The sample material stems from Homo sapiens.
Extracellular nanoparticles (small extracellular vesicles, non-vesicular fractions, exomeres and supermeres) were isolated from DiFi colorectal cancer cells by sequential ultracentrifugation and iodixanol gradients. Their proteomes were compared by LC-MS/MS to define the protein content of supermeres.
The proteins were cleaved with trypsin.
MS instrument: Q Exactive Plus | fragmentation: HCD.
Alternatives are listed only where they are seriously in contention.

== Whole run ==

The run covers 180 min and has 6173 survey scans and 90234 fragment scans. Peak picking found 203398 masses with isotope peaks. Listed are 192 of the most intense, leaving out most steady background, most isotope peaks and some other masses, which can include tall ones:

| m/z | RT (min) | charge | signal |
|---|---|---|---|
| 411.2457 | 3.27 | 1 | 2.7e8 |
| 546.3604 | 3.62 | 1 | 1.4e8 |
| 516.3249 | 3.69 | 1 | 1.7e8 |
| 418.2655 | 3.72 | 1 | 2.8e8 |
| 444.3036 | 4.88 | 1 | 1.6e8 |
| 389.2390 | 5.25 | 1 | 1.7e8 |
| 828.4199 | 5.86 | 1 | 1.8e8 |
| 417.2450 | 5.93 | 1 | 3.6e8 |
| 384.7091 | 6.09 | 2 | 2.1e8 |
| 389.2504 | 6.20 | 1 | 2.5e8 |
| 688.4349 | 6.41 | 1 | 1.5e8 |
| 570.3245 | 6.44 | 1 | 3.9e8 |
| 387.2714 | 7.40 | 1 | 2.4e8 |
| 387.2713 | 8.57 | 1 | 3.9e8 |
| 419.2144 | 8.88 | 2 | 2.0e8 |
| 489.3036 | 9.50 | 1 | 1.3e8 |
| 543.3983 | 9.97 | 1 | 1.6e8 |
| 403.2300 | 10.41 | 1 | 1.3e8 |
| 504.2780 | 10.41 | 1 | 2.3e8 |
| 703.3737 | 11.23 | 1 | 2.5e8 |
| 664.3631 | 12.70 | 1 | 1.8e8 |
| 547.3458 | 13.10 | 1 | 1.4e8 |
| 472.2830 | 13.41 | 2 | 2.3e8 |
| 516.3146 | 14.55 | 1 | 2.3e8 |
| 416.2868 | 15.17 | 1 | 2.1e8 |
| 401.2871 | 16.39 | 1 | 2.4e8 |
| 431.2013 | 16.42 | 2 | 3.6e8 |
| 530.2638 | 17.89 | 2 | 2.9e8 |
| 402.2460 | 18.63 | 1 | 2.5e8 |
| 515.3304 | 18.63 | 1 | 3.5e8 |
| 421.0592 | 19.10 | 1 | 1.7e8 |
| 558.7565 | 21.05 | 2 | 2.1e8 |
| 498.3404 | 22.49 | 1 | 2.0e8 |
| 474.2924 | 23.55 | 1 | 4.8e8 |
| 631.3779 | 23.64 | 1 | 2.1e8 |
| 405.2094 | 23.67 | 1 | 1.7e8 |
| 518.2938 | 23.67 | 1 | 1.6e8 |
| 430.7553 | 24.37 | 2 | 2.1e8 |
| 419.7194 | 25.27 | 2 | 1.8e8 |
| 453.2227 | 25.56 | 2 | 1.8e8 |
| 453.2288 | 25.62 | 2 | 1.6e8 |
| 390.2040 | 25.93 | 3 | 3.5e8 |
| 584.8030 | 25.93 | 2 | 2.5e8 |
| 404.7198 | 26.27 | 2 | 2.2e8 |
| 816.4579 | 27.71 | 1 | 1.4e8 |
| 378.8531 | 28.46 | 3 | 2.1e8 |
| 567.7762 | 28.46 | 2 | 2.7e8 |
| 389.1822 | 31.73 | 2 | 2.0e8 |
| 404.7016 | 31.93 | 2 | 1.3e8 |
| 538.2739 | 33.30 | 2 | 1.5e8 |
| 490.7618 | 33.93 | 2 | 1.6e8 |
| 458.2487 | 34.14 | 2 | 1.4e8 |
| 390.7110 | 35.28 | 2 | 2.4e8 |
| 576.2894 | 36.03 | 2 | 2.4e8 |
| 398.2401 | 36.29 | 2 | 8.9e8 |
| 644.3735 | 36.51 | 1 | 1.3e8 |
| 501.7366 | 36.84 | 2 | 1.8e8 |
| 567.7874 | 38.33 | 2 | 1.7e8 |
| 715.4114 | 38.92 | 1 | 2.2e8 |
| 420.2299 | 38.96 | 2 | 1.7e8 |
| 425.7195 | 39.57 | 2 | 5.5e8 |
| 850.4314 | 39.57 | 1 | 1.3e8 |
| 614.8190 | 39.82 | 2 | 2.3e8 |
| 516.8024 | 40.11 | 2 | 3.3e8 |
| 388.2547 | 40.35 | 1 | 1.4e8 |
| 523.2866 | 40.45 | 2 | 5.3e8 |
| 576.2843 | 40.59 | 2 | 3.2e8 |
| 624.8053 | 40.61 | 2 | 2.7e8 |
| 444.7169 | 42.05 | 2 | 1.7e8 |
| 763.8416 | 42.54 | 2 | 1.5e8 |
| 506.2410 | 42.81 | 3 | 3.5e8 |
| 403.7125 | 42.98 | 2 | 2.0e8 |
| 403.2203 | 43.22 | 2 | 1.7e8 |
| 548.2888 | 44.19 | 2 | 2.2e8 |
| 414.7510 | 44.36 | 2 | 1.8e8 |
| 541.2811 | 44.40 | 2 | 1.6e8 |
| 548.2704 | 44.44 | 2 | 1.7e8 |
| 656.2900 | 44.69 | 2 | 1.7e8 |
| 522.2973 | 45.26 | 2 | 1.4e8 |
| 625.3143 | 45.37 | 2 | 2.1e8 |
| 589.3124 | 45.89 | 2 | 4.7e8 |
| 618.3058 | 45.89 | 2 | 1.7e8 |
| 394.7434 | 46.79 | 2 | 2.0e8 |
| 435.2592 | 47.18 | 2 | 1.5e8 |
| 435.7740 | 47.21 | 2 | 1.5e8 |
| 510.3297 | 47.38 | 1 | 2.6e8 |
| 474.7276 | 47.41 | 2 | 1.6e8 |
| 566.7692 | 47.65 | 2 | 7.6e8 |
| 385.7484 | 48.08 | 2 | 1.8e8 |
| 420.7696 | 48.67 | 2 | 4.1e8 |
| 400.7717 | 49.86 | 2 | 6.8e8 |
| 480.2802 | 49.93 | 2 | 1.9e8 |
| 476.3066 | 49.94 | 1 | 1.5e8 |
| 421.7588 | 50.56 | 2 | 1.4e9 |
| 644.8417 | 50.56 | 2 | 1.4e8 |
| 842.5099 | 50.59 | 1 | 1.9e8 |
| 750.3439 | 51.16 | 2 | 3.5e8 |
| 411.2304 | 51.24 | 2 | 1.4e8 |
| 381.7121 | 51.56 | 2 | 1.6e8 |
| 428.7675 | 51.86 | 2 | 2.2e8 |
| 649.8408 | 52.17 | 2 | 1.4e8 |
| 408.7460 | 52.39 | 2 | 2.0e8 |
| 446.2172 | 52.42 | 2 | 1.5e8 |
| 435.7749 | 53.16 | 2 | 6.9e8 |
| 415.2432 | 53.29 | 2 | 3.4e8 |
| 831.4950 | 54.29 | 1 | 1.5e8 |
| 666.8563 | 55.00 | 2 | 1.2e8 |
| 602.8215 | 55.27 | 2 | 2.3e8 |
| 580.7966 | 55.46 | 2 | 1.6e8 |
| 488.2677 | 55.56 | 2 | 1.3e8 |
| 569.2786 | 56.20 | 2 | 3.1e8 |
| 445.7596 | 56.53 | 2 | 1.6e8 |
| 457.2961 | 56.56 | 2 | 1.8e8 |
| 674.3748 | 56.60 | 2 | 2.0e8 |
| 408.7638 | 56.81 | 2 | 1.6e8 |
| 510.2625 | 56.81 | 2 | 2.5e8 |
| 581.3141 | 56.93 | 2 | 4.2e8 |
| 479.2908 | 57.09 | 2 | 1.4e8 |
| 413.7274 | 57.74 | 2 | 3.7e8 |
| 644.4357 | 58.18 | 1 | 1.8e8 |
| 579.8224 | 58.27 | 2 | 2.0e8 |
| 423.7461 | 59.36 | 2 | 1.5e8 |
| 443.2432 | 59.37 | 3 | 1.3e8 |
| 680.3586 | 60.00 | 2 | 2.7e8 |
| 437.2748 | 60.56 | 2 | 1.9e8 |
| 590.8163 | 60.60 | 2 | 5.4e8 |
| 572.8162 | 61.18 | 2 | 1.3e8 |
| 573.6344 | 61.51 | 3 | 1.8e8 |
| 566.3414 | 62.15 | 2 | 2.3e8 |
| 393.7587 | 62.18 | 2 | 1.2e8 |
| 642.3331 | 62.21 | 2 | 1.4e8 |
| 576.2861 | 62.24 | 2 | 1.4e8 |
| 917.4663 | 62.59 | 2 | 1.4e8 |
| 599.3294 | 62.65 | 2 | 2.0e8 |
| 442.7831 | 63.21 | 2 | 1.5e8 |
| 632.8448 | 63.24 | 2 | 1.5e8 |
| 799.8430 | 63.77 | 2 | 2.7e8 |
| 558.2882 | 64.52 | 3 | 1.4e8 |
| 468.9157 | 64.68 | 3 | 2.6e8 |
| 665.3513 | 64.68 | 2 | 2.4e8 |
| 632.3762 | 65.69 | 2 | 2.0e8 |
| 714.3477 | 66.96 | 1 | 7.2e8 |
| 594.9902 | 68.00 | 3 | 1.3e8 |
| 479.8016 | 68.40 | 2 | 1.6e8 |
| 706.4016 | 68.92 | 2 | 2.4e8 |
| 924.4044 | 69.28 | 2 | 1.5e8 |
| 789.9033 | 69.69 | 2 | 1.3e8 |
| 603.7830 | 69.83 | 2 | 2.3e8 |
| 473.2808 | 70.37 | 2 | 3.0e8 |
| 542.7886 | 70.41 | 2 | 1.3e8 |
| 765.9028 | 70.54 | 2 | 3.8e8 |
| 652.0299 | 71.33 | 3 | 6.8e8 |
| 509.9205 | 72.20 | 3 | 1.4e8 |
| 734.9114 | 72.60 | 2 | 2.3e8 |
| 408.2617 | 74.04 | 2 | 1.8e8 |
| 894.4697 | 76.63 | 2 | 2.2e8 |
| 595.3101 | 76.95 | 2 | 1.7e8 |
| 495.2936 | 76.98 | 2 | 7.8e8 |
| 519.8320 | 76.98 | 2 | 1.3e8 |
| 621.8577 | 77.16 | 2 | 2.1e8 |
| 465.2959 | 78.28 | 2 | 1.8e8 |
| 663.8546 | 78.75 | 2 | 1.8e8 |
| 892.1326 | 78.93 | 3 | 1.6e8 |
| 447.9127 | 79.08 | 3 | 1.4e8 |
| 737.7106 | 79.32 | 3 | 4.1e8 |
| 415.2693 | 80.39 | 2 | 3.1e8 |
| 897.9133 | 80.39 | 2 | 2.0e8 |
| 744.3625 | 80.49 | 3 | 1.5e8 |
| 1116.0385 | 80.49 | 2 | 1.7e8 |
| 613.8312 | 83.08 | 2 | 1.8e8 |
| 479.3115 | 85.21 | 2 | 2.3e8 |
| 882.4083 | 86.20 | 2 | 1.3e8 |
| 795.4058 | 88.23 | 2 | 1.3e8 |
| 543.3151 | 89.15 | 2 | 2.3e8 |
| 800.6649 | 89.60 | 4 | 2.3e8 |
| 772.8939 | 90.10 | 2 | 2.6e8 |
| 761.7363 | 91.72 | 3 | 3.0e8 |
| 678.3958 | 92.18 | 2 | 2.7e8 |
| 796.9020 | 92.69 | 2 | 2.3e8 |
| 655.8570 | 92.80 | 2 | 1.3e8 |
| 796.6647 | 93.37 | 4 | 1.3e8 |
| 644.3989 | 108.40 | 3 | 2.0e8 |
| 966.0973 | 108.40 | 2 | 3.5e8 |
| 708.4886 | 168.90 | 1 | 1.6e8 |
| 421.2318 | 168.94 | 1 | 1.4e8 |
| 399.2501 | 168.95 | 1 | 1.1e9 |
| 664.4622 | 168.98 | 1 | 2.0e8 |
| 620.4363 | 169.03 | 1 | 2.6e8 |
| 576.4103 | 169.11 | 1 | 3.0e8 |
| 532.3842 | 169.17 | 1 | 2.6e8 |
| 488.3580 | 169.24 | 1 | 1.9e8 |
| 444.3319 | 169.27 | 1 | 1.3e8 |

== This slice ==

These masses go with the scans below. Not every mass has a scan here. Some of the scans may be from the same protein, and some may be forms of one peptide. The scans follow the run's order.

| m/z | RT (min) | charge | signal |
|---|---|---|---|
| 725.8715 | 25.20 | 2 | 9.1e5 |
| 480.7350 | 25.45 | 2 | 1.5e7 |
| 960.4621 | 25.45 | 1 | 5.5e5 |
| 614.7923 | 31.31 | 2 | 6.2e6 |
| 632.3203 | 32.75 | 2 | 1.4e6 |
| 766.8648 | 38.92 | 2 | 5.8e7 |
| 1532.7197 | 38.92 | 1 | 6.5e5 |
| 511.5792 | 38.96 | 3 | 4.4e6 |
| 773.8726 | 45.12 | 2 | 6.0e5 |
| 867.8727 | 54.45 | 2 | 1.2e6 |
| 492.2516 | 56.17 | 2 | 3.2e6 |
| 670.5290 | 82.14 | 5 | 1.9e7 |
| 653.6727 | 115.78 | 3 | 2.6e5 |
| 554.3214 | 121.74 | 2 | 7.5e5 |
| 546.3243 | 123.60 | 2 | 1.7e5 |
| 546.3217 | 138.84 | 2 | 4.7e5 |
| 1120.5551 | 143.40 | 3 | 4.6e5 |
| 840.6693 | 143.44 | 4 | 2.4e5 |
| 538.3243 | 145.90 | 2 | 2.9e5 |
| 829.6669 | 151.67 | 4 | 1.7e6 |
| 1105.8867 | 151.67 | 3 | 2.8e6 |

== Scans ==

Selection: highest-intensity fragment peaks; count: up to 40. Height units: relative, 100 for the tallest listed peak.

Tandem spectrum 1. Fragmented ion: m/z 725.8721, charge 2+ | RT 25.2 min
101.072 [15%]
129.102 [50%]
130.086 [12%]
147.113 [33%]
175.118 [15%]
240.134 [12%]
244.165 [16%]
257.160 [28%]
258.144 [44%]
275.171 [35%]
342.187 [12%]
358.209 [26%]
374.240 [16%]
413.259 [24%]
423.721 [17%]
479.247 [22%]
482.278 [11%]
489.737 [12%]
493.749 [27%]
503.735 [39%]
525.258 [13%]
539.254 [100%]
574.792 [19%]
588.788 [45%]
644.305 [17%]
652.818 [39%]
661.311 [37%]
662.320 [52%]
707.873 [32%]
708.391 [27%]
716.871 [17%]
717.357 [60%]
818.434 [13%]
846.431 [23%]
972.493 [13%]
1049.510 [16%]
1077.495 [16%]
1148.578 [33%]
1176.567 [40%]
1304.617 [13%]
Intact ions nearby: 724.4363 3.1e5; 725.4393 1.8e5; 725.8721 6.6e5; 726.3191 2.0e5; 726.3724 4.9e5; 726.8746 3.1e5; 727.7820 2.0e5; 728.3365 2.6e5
Peptide candidates:
#1 GRQHGPNVC[+57.0215]AVQK (99%)
Explained peaks:
immonium Q: 101.072
y1-H2O+: 129.102
y1-NH3+: 130.086
y1+: 147.113
y2-H2O+: 257.160
y2-NH3+: 258.144
y2+: 275.171
b3+: 342.187
y3+: 374.240
b8++: 423.721
b4+: 479.247
b9++: 503.735
b10++: 539.254
b11++: 588.788
b12-NH3++: 644.305
b12++: 652.818
precursor-H2O++: 716.871
precursor-NH3++: 717.357
a8+: 818.434
b8+: 846.431
y9+: 972.493
a10+: 1049.510
b10+: 1077.495
a11+: 1148.578
b11+: 1176.567
b12+: 1304.617

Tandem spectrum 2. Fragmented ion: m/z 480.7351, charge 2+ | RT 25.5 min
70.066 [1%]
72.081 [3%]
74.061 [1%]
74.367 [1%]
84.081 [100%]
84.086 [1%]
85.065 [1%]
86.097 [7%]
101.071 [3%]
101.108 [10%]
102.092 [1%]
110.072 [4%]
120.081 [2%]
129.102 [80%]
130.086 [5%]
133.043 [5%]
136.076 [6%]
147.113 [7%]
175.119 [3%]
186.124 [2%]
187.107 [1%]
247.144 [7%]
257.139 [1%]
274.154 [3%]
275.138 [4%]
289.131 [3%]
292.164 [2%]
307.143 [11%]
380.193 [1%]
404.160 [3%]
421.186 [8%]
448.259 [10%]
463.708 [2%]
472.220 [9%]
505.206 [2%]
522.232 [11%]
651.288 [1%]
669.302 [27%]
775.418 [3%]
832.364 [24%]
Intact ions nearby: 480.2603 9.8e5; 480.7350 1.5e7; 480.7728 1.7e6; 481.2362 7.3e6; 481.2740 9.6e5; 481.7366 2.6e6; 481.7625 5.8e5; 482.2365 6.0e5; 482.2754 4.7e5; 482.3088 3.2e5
Peptide candidates:
#1 KYFTNC[+57.0215]K (99%)
Explained peaks:
immonium T: 74.061
immonium K-NH3: 84.081
a1+: 101.108
immonium F: 120.081
y1-H2O+: 129.102
y1-NH3+: 130.086
immonium C(cam): 133.043
immonium Y: 136.076
y1+: 147.113
b2-H2O+: 274.154
b2-NH3+: 275.138
y2-H2O+: 289.131
b2+: 292.164
y2+: 307.143
y3-NH3+: 404.160
y3+: 421.186
precursor-NH3++: 472.220
y4-NH3+: 505.206
y4+: 522.232
y5-H2O+: 651.288
y5+: 669.302
y6+: 832.364

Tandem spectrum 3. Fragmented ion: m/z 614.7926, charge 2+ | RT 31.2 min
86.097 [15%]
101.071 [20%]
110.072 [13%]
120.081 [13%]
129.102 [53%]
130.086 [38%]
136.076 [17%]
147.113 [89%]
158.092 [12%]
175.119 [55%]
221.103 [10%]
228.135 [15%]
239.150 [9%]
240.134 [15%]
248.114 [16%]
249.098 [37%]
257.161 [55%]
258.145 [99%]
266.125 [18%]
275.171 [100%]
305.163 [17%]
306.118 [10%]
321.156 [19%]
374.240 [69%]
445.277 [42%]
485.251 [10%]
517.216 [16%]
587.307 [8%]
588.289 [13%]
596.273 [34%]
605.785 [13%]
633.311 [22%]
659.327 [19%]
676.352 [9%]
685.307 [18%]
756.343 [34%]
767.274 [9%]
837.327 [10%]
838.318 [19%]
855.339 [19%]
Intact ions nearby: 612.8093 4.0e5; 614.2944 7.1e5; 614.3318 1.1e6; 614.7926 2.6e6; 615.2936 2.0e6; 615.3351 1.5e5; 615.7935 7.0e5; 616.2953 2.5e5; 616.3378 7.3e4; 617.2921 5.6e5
Compared with scan 1, this peptide measures about 222.16 Da lighter. Shared peaks include scan 1's y1+, y2+ and y3+. Shifted by that mass: that scan's b10+ to 855.339 (b8+ here).
Peptide candidates:
#1 QHGPNVC[+47.9847]AVQK (90%)
Explained peaks:
a1+: 101.071
immonium H: 110.072
y1-H2O+: 129.102
y1-NH3+: 130.086
y1+: 147.113
internal-VQ: 228.135
b2-H2O+: 248.114
b2-NH3+: 249.098
y2-H2O+: 257.161
y2-NH3+: 258.145
b2+: 266.125
y2+: 275.171
b3-NH3+: 306.118
y3+: 374.240
y4+: 445.277
b5-NH3+: 517.216
y5+: 596.273
precursor-H2O++: 605.785
b6+: 633.311
b7-NH3+: 767.274
b8-H2O+: 837.327
b8-NH3+: 838.318
b8+: 855.339

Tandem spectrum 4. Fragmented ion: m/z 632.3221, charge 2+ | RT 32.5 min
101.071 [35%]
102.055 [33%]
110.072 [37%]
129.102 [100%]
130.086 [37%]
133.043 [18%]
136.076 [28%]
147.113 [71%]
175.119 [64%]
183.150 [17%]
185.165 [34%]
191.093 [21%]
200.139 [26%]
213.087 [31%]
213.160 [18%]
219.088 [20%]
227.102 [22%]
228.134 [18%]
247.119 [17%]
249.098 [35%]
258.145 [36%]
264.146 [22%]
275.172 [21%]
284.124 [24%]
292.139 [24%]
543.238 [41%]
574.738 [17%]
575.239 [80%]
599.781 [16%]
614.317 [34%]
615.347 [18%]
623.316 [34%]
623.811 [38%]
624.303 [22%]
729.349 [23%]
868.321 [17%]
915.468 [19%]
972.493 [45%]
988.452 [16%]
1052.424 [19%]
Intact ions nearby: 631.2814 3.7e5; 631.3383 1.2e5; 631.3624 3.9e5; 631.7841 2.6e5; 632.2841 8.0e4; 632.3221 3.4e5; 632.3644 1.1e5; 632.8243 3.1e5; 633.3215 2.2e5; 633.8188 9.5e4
Peptide candidates:
#1 [+26.0157]-QHGPNVC[+57.0215]AVQK (35%)
Explained peaks:
immonium Q: 101.071
immonium H: 110.072
y1-H2O+: 129.102
y1-NH3+: 130.086
immonium C(cam): 133.043
y1+: 147.113
y2-NH3+: 258.145
a2+: 264.146
y2+: 275.172
b2+: 292.139
precursor-H2O++: 623.316
y8+: 915.468
y9+: 972.493

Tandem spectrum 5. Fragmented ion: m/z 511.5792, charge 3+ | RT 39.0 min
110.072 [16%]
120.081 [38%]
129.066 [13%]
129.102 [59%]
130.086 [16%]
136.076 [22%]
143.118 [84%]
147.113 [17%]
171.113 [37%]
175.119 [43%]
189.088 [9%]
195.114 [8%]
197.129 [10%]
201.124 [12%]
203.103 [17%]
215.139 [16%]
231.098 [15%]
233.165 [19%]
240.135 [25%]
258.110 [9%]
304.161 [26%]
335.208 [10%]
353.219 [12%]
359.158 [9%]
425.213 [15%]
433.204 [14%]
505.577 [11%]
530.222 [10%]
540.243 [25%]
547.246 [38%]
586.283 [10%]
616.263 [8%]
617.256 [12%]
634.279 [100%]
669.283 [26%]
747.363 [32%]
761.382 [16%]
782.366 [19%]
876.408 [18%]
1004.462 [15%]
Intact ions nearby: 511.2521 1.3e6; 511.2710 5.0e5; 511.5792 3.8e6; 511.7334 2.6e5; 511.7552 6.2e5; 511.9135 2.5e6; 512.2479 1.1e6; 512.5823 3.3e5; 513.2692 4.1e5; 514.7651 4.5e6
Peptide candidates:
#1 AVTEQGAELSNEER (99%)
Explained peaks:
internal-GA: 129.066
a2+: 143.118
b2+: 171.113
y1+: 175.119
internal-VT: 201.124
internal-TE-CO: 203.103
internal-TE: 231.098
internal-EQ: 258.110
y2+: 304.161
internal-TEQ: 359.158
y3+: 433.204
precursor-H2O+++: 505.577
y4-NH3+: 530.222
y4+: 547.246
b6+: 586.283
y5-H2O+: 616.263
y5-NH3+: 617.256
y5+: 634.279
y6+: 747.363
y7+: 876.408
y9+: 1004.462

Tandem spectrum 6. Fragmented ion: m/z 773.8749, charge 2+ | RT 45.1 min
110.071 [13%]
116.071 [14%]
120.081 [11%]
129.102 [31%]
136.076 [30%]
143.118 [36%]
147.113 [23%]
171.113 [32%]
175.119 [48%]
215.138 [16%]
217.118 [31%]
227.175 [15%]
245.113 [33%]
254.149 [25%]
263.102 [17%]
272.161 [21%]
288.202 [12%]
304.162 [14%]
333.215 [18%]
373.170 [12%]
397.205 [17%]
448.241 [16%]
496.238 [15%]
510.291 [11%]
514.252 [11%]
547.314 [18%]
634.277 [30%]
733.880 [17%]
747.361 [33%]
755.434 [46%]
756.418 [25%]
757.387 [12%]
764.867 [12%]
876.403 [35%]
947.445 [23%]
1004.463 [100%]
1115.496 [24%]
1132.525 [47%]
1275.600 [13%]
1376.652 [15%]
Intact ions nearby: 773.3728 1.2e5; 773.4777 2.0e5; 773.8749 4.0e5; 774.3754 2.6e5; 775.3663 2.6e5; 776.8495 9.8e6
Compared with scan 5, the neutral mass is about 14.02 Da heavier. The peaks in common include scan 5's b2+, y1+, y2+, y5+, y6+, y7+ and y9+.
Peptide candidates:
#1 AVTE[+14.0157]QGAELSNEER (90%)
Explained peaks:
a2+: 143.118
b2+: 171.113
y1+: 175.119
internal-TE[+14.0157]-CO: 217.118
internal-TE[+14.0157]: 245.113
b3-H2O+: 254.149
b3+: 272.161
y2+: 304.162
internal-TE[+14.0157]Q: 373.170
b4-H2O+: 397.205
y5+: 634.277
y6+: 747.361
precursor-H2O++: 764.867
y7+: 876.403
y8+: 947.445
y9+: 1004.463
y10-NH3+: 1115.496
y10+: 1132.525

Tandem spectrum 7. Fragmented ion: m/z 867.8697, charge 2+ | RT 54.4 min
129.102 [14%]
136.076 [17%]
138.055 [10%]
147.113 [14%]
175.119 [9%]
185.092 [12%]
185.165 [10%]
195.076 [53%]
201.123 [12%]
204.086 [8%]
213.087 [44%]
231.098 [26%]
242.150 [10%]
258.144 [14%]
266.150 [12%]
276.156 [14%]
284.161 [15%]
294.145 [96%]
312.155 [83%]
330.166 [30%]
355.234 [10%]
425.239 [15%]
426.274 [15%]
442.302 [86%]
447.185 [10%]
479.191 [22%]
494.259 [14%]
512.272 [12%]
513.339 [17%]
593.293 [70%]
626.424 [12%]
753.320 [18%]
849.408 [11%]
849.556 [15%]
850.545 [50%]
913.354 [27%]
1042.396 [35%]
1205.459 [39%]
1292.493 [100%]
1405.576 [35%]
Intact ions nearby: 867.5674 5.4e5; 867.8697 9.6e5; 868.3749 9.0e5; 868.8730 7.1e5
Peptide candidates:
#1 [+42.0106]-STVISYEC[+57.0215]C[+57.0215]PGYEK (55%)
Explained peaks:
y1-H2O+: 129.102
immonium Y: 136.076
y1+: 147.113
internal-TV: 201.123
b2-H2O+: 213.087
b2+: 231.098
y2-H2O+: 258.144
y2+: 276.156
b3-H2O+: 312.155
b3+: 330.166
b4-H2O+: 425.239
internal-PGYE: 447.185
b5-H2O+: 512.272
y5+: 593.293
y6+: 753.320
y7+: 913.354
y8+: 1042.396
y9+: 1205.459
y10+: 1292.493
y11+: 1405.576

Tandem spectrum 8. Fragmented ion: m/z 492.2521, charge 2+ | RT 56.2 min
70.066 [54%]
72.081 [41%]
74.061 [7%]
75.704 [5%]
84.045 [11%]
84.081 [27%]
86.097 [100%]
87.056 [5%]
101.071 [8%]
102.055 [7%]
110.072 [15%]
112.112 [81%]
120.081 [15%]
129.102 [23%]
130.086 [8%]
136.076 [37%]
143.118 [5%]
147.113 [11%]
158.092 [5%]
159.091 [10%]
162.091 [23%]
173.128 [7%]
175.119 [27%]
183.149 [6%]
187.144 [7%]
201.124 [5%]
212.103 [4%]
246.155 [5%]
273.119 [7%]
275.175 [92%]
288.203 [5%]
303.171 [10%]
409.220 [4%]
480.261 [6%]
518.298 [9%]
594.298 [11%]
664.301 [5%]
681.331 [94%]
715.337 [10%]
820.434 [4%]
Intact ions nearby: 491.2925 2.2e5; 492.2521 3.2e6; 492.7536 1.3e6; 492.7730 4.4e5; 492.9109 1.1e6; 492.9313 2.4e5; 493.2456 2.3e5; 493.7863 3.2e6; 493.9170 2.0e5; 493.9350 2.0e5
Peptide candidates:
#1 [+26.0157]-YLSNAYAR (55%)
Explained peaks:
immonium L/I: 86.097
immonium N: 87.056
immonium Y: 136.076
y1-NH3+: 158.092
a1+: 162.091
internal-LS-CO: 173.128
y1+: 175.119
internal-LS: 201.124
y2+: 246.155
internal-SNA: 273.119
a2+: 275.175
b2+: 303.171
y3+: 409.220
y4+: 480.261
y5+: 594.298
y6-NH3+: 664.301
y6+: 681.331

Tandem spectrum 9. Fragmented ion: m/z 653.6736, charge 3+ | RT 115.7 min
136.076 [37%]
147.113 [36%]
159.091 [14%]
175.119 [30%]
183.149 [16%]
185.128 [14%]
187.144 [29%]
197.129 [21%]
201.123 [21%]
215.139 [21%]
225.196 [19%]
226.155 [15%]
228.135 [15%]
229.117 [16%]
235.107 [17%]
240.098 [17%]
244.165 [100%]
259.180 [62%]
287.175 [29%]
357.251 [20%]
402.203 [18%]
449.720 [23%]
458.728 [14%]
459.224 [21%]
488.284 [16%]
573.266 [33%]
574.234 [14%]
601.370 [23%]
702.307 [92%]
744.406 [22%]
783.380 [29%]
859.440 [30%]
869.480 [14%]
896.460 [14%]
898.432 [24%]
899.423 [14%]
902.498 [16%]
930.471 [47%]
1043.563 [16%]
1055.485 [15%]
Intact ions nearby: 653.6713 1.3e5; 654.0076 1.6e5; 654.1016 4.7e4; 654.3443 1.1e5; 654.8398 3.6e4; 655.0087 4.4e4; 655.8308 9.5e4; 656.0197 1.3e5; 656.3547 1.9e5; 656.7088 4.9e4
Peptide candidates:
#1 [+26.0157]-FLDGNELTLADC[+57.0215]NLLPK (85%)
Explained peaks:
y1+: 147.113
internal-LA: 185.128
internal-LT-CO: 187.144
internal-LT-H2O: 197.129
internal-LD-CO: 201.123
internal-LT: 215.139
y2-H2O+: 226.155
internal-NL: 228.135
internal-LD: 229.117
y2+: 244.165
a2+: 259.180
b2+: 287.175
y3+: 357.251
b3+: 402.203
b4+: 459.224
b5+: 573.266
b6+: 702.307
y6+: 744.406
y7+: 859.440
b8-H2O+: 898.432
b8-NH3+: 899.423
y8+: 930.471
y9+: 1043.563

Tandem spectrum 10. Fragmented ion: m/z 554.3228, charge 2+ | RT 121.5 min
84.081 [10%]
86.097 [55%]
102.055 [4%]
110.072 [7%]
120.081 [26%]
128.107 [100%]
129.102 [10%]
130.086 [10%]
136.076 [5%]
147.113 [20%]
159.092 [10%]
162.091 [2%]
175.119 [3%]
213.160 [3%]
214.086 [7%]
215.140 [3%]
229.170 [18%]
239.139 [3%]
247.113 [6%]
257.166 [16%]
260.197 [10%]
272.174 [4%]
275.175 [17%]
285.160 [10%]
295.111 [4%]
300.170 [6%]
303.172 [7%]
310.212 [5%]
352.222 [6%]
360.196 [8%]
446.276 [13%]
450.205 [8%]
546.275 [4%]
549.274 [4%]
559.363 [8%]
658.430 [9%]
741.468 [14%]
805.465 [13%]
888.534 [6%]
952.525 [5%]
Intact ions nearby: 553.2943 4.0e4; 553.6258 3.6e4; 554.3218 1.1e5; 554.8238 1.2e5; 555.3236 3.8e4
Peptide candidates:
#1 [+42.0106]-LFM[+15.9949]VLWLK (85%)
Explained peaks:
immonium K-NH3: 84.081
immonium L/I: 86.097
immonium F: 120.081
a1+: 128.107
y1-H2O+: 129.102
y1-NH3+: 130.086
y1+: 147.113
immonium W: 159.092
internal-VL: 213.160
internal-M[+15.9949]V: 247.113
y2+: 260.197
internal-LW-CO: 272.174
a2+: 275.175
b2-H2O+: 285.160
internal-FM[+15.9949]: 295.111
internal-LW: 300.170
b2+: 303.172
internal-M[+15.9949]VL: 360.196
y3+: 446.276
b3+: 450.205
internal-M[+15.9949]VLW: 546.275
b4+: 549.274
y4+: 559.363
y5+: 658.430
y6-CH4SO+: 741.468
y6+: 805.465
y7-CH4SO+: 888.534
y7+: 952.525

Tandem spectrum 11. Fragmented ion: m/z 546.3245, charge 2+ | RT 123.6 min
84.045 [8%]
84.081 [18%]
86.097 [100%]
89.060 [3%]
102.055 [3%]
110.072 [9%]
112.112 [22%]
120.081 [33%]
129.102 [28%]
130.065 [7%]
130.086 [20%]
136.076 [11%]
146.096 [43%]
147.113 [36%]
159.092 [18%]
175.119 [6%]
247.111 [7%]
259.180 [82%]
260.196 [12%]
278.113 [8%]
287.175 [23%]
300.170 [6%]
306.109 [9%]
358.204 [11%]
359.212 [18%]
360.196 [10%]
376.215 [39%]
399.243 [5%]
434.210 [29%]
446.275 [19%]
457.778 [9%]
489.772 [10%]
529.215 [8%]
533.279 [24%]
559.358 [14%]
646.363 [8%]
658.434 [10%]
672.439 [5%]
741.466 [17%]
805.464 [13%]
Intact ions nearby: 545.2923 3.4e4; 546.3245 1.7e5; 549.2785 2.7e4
Against scan 10, this peptide measures about 16.00 Da lighter. The peaks in common include that scan's y1+, y2+, y3+, y4+, y5+ and y6+. Shifted by that mass: scan 10's b2+ to 287.175, b3+ to 434.210, b4+ to 533.279.
Peptide candidates:
#1 [+26.0157]-LFM[+15.9949]VLWLK (85%)
Explained peaks:
immonium K-NH3: 84.081
immonium L/I: 86.097
a1+: 112.112
immonium F: 120.081
y1-H2O+: 129.102
y1-NH3+: 130.086
y1+: 147.113
immonium W: 159.092
internal-M[+15.9949]V: 247.111
a2+: 259.180
y2+: 260.196
b2+: 287.175
internal-LW: 300.170
internal-M[+15.9949]VL: 360.196
b3+: 434.210
y3+: 446.275
b4+: 533.279
y4+: 559.358
b5+: 646.363
y5+: 658.434
y6-CH4SO+: 741.466
y6+: 805.464

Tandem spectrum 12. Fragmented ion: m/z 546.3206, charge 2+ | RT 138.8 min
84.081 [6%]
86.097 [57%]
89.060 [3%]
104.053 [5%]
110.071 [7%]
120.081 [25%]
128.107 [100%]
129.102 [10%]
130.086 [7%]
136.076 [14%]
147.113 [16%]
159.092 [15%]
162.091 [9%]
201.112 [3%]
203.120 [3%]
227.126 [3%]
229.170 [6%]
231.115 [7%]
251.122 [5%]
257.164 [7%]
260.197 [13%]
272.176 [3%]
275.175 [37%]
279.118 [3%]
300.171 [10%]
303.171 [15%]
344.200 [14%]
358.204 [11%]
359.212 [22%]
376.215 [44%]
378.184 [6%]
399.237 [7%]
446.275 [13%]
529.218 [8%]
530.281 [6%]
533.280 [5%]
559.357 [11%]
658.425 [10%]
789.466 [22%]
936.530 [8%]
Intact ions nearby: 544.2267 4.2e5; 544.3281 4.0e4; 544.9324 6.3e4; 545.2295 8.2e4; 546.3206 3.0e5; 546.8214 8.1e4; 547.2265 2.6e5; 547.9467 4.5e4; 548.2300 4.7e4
Compared with scan 10, the neutral mass is about 16.00 Da lighter. Shared peaks include scan 10's b2+, y1+, y2+, y3+, y4+ and y5+. Moved by the same mass: that scan's b4+ to 533.280, y6+ to 789.466, y7+ to 936.530.
Peptide candidates:
#1 [+42.0106]-LFMVLWLK (85%)
Explained peaks:
immonium K-NH3: 84.081
immonium L/I: 86.097
immonium M: 104.053
immonium F: 120.081
a1+: 128.107
y1-H2O+: 129.102
y1-NH3+: 130.086
y1+: 147.113
immonium W: 159.092
internal-MV-CO: 203.120
internal-MV: 231.115
internal-FM-CO: 251.122
y2+: 260.197
internal-LW-CO: 272.176
a2+: 275.175
internal-FM: 279.118
internal-LW: 300.171
b2+: 303.171
internal-MVL: 344.200
internal-FMV: 378.184
internal-VLW: 399.237
y3+: 446.275
internal-MVLW: 530.281
b4+: 533.280
y4+: 559.357
y5+: 658.425
y6+: 789.466
y7+: 936.530

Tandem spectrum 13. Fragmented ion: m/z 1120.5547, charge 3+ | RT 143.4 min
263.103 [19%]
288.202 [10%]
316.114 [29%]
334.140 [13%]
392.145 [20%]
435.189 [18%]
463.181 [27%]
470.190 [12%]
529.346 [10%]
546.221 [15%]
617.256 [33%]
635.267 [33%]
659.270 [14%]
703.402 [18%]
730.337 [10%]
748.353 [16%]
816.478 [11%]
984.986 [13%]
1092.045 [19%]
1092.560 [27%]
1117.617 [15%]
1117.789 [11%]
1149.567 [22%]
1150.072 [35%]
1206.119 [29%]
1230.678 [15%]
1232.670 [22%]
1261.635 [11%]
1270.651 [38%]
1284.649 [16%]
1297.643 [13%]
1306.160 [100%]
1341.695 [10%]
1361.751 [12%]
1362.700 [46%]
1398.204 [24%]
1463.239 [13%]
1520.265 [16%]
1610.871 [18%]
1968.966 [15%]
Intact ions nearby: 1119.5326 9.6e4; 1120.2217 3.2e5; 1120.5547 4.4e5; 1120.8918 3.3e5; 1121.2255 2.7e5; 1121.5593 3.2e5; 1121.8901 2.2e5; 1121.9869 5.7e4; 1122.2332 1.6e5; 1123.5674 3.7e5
Peptide candidates:
#1 TAFDEAIAELDTLNEDSYKDST[+27.9949]LIM[+15.9949]QLLR (25%)
#2 TAFDEAIAELDTLNEDSYKDS[+27.9949]TLIM[+15.9949]QLLR (10%)
Positional isomers that this scan does not fully resolve.
Explained peaks, assuming the first:
y2+: 288.202
internal-DEA: 316.114
internal-AFD: 334.140
internal-FDE: 392.145
b4+: 435.189
internal-AFDE: 463.181
y4+: 529.346
b5-H2O+: 546.221
b6-H2O+: 617.256
b6+: 635.267
b7-H2O+: 730.337
b7+: 748.353
y18++: 1092.560
y19++: 1150.072
y22-H2O++: 1297.643
y11+: 1361.751
y25++: 1463.239

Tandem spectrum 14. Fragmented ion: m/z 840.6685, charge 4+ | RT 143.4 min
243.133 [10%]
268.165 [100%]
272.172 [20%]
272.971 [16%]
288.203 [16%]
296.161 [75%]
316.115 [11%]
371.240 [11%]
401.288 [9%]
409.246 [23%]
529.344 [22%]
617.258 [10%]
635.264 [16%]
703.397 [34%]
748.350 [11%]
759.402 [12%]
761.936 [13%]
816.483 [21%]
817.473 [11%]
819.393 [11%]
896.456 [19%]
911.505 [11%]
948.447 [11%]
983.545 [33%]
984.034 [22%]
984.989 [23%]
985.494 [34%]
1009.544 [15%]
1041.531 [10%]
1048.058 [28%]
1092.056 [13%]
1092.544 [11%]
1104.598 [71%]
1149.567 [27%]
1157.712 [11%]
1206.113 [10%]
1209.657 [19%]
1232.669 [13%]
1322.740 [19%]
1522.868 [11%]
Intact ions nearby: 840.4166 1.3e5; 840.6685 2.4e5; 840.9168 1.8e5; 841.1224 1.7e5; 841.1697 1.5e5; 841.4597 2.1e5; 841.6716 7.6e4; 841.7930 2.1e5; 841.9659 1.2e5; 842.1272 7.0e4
Peptide candidates:
#1 TAFDEAIAELDTLNEDSYKDST[+27.9949]LIM[+15.9949]QLLR (20%)
#2 TAFDEAIAELDTLNEDSYKDS[+27.9949]TLIM[+15.9949]QLLR (5%)
#3 TAFDEAIAELDTLNEDS[+27.9949]YKDSTLIM[+15.9949]QLLR (5%)
Positional isomers that this scan does not fully resolve.
Explained peaks, assuming the first:
y2+: 288.203
y3+: 401.288
y4+: 529.344
b6-H2O+: 617.258
b6+: 635.264
b7+: 748.350
b8+: 819.393
b9+: 948.447
y16++: 985.494
y18++: 1092.544

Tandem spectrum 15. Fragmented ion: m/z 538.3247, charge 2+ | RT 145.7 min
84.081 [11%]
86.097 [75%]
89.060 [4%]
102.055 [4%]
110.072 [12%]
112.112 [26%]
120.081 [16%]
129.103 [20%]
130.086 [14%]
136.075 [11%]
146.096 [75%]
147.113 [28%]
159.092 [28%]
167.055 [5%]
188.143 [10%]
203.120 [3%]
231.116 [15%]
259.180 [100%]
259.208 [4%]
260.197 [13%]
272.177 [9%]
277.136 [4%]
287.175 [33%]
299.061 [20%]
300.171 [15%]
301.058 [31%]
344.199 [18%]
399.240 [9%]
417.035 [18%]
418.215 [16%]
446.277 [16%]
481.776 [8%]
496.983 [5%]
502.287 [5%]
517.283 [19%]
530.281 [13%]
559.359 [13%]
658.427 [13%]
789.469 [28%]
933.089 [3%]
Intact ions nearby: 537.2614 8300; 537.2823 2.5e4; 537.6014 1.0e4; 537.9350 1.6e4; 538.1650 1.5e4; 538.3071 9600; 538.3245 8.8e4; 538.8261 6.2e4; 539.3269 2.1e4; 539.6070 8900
Against scan 11, this peptide measures about 16.00 Da lighter. The peaks in common include that scan's b2+, y1+, y2+, y3+, y4+ and y5+. Moved by the same mass: that scan's b3+ to 418.215, b4+ to 517.283, y6+ to 789.469.
Peptide candidates:
#1 [+26.0157]-LFMVLWLK (85%)
Explained peaks:
immonium K-NH3: 84.081
immonium L/I: 86.097
a1+: 112.112
immonium F: 120.081
y1-H2O+: 129.103
y1-NH3+: 130.086
y1+: 147.113
immonium W: 159.092
internal-MV-CO: 203.120
internal-MV: 231.116
a2+: 259.180
y2+: 260.197
internal-LW-CO: 272.177
b2+: 287.175
internal-LW: 300.171
internal-MVL: 344.199
internal-VLW: 399.240
b3+: 418.215
y3+: 446.277
b4+: 517.283
internal-MVLW: 530.281
y4+: 559.359
y5+: 658.427
y6+: 789.469

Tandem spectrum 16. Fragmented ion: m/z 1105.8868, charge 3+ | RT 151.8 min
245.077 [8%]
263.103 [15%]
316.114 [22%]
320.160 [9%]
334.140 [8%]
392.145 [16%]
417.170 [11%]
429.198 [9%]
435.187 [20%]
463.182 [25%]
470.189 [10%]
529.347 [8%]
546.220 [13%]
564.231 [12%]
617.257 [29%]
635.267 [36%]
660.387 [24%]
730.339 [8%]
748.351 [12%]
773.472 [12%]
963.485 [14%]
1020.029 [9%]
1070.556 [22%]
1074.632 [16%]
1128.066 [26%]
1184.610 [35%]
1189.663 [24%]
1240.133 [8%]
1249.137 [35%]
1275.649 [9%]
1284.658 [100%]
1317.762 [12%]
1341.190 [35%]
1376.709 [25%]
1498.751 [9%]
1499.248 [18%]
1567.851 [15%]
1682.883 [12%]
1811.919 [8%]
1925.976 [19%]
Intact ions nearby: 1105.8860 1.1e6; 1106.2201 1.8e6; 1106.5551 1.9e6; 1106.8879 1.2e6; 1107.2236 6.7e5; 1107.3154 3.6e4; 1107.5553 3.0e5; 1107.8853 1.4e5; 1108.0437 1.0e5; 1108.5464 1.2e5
Peptide candidates:
#1 TAFDEAIAELDTLNEDSYKDSTLIMQLLR (99%)
Explained peaks:
internal-DE: 245.077
internal-FD: 263.103
internal-DEA: 316.114
b3+: 320.160
internal-AFD: 334.140
internal-FDE: 392.145
internal-DEAI: 429.198
b4+: 435.187
internal-AFDE: 463.182
y4+: 529.347
b5-H2O+: 546.220
b5+: 564.231
b6-H2O+: 617.257
b6+: 635.267
y5+: 660.387
b7-H2O+: 730.339
b7+: 748.351
y6+: 773.472
y16++: 963.485
y17++: 1020.029
y18++: 1070.556
y9+: 1074.632
y19++: 1128.066
y20++: 1184.610
y10+: 1189.663
y21-H2O++: 1240.133
y21++: 1249.137
y22-H2O++: 1275.649
y22++: 1284.658
y11+: 1317.762
y23++: 1341.190
y24++: 1376.709
y26++: 1498.751
y26++ isotope: 1499.248
y13+: 1567.851
y14+: 1682.883
y15+: 1811.919
y16+: 1925.976

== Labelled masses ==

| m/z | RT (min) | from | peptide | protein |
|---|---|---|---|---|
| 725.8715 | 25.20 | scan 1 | GRQHGPNVC[+57.0215]AVQK | TGFBI |
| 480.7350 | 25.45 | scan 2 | KYFTNC[+57.0215]K | TGFBI |
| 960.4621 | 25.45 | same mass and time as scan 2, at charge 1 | KYFTNC[+57.0215]K | TGFBI |
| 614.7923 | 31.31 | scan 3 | QHGPNVC[+47.9847]AVQK | TGFBI |
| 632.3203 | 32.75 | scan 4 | [+26.0157]-QHGPNVC[+57.0215]AVQK (only a guess) | TGFBI, if the peptide is right |
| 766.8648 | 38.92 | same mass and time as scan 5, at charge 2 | AVTEQGAELSNEER | YWHAQ |
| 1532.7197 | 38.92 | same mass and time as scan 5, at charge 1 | AVTEQGAELSNEER | YWHAQ |
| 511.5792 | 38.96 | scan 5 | AVTEQGAELSNEER | YWHAQ |
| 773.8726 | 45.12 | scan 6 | AVTE[+14.0157]QGAELSNEER | YWHAQ |
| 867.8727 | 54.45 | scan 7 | [+42.0106]-STVISYEC[+57.0215]C[+57.0215]PGYEK (uncertain) | TGFBI, if the peptide is right |
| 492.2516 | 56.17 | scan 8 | [+26.0157]-YLSNAYAR (uncertain) | CLIC1, if the peptide is right |
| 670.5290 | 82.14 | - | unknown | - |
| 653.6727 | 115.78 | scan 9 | [+26.0157]-FLDGNELTLADC[+57.0215]NLLPK | CLIC1 |
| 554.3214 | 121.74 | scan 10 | [+42.0106]-LFM[+15.9949]VLWLK | CLIC1 |
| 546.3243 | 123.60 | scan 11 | [+26.0157]-LFM[+15.9949]VLWLK | CLIC1 |
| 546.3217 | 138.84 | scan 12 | [+42.0106]-LFMVLWLK | CLIC1 |
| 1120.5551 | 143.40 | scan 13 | TAFDEAIAELDTLNEDSYKDST[+27.9949]LIM[+15.9949]QLLR (only a guess) | YWHAQ, if the peptide is right |
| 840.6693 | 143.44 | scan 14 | TAFDEAIAELDTLNEDSYKDST[+27.9949]LIM[+15.9949]QLLR (only a guess) | YWHAQ, if the peptide is right |
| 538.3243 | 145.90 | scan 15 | [+26.0157]-LFMVLWLK | CLIC1 |
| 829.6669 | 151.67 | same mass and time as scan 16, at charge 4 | TAFDEAIAELDTLNEDSYKDSTLIMQLLR | YWHAQ |
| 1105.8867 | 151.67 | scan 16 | TAFDEAIAELDTLNEDSYKDSTLIMQLLR | YWHAQ |

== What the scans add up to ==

- Scans 1, 2 and 3: 3 peptides of Transforming growth factor-beta-induced protein ig-h3 (TGFBI, Q15582). These scans cover residues 41-53 and 60-66 of its 683 residues. Scans 4 and 7 may belong here too.
- Scans 5, 6 and 16: 2 peptides of 14-3-3 protein theta (YWHAQ, P27348). These scans cover residues 28-41 and 194-222 of its 245 residues. Scans 13 and 14 may belong here too.
- Scans 9, 10, 11, 12 and 15: 2 peptides of Chloride intracellular channel protein 1 (CLIC1, O00299). These scans cover residues 30-37 and 167-183 of its 241 residues. Scan 8 may belong here too.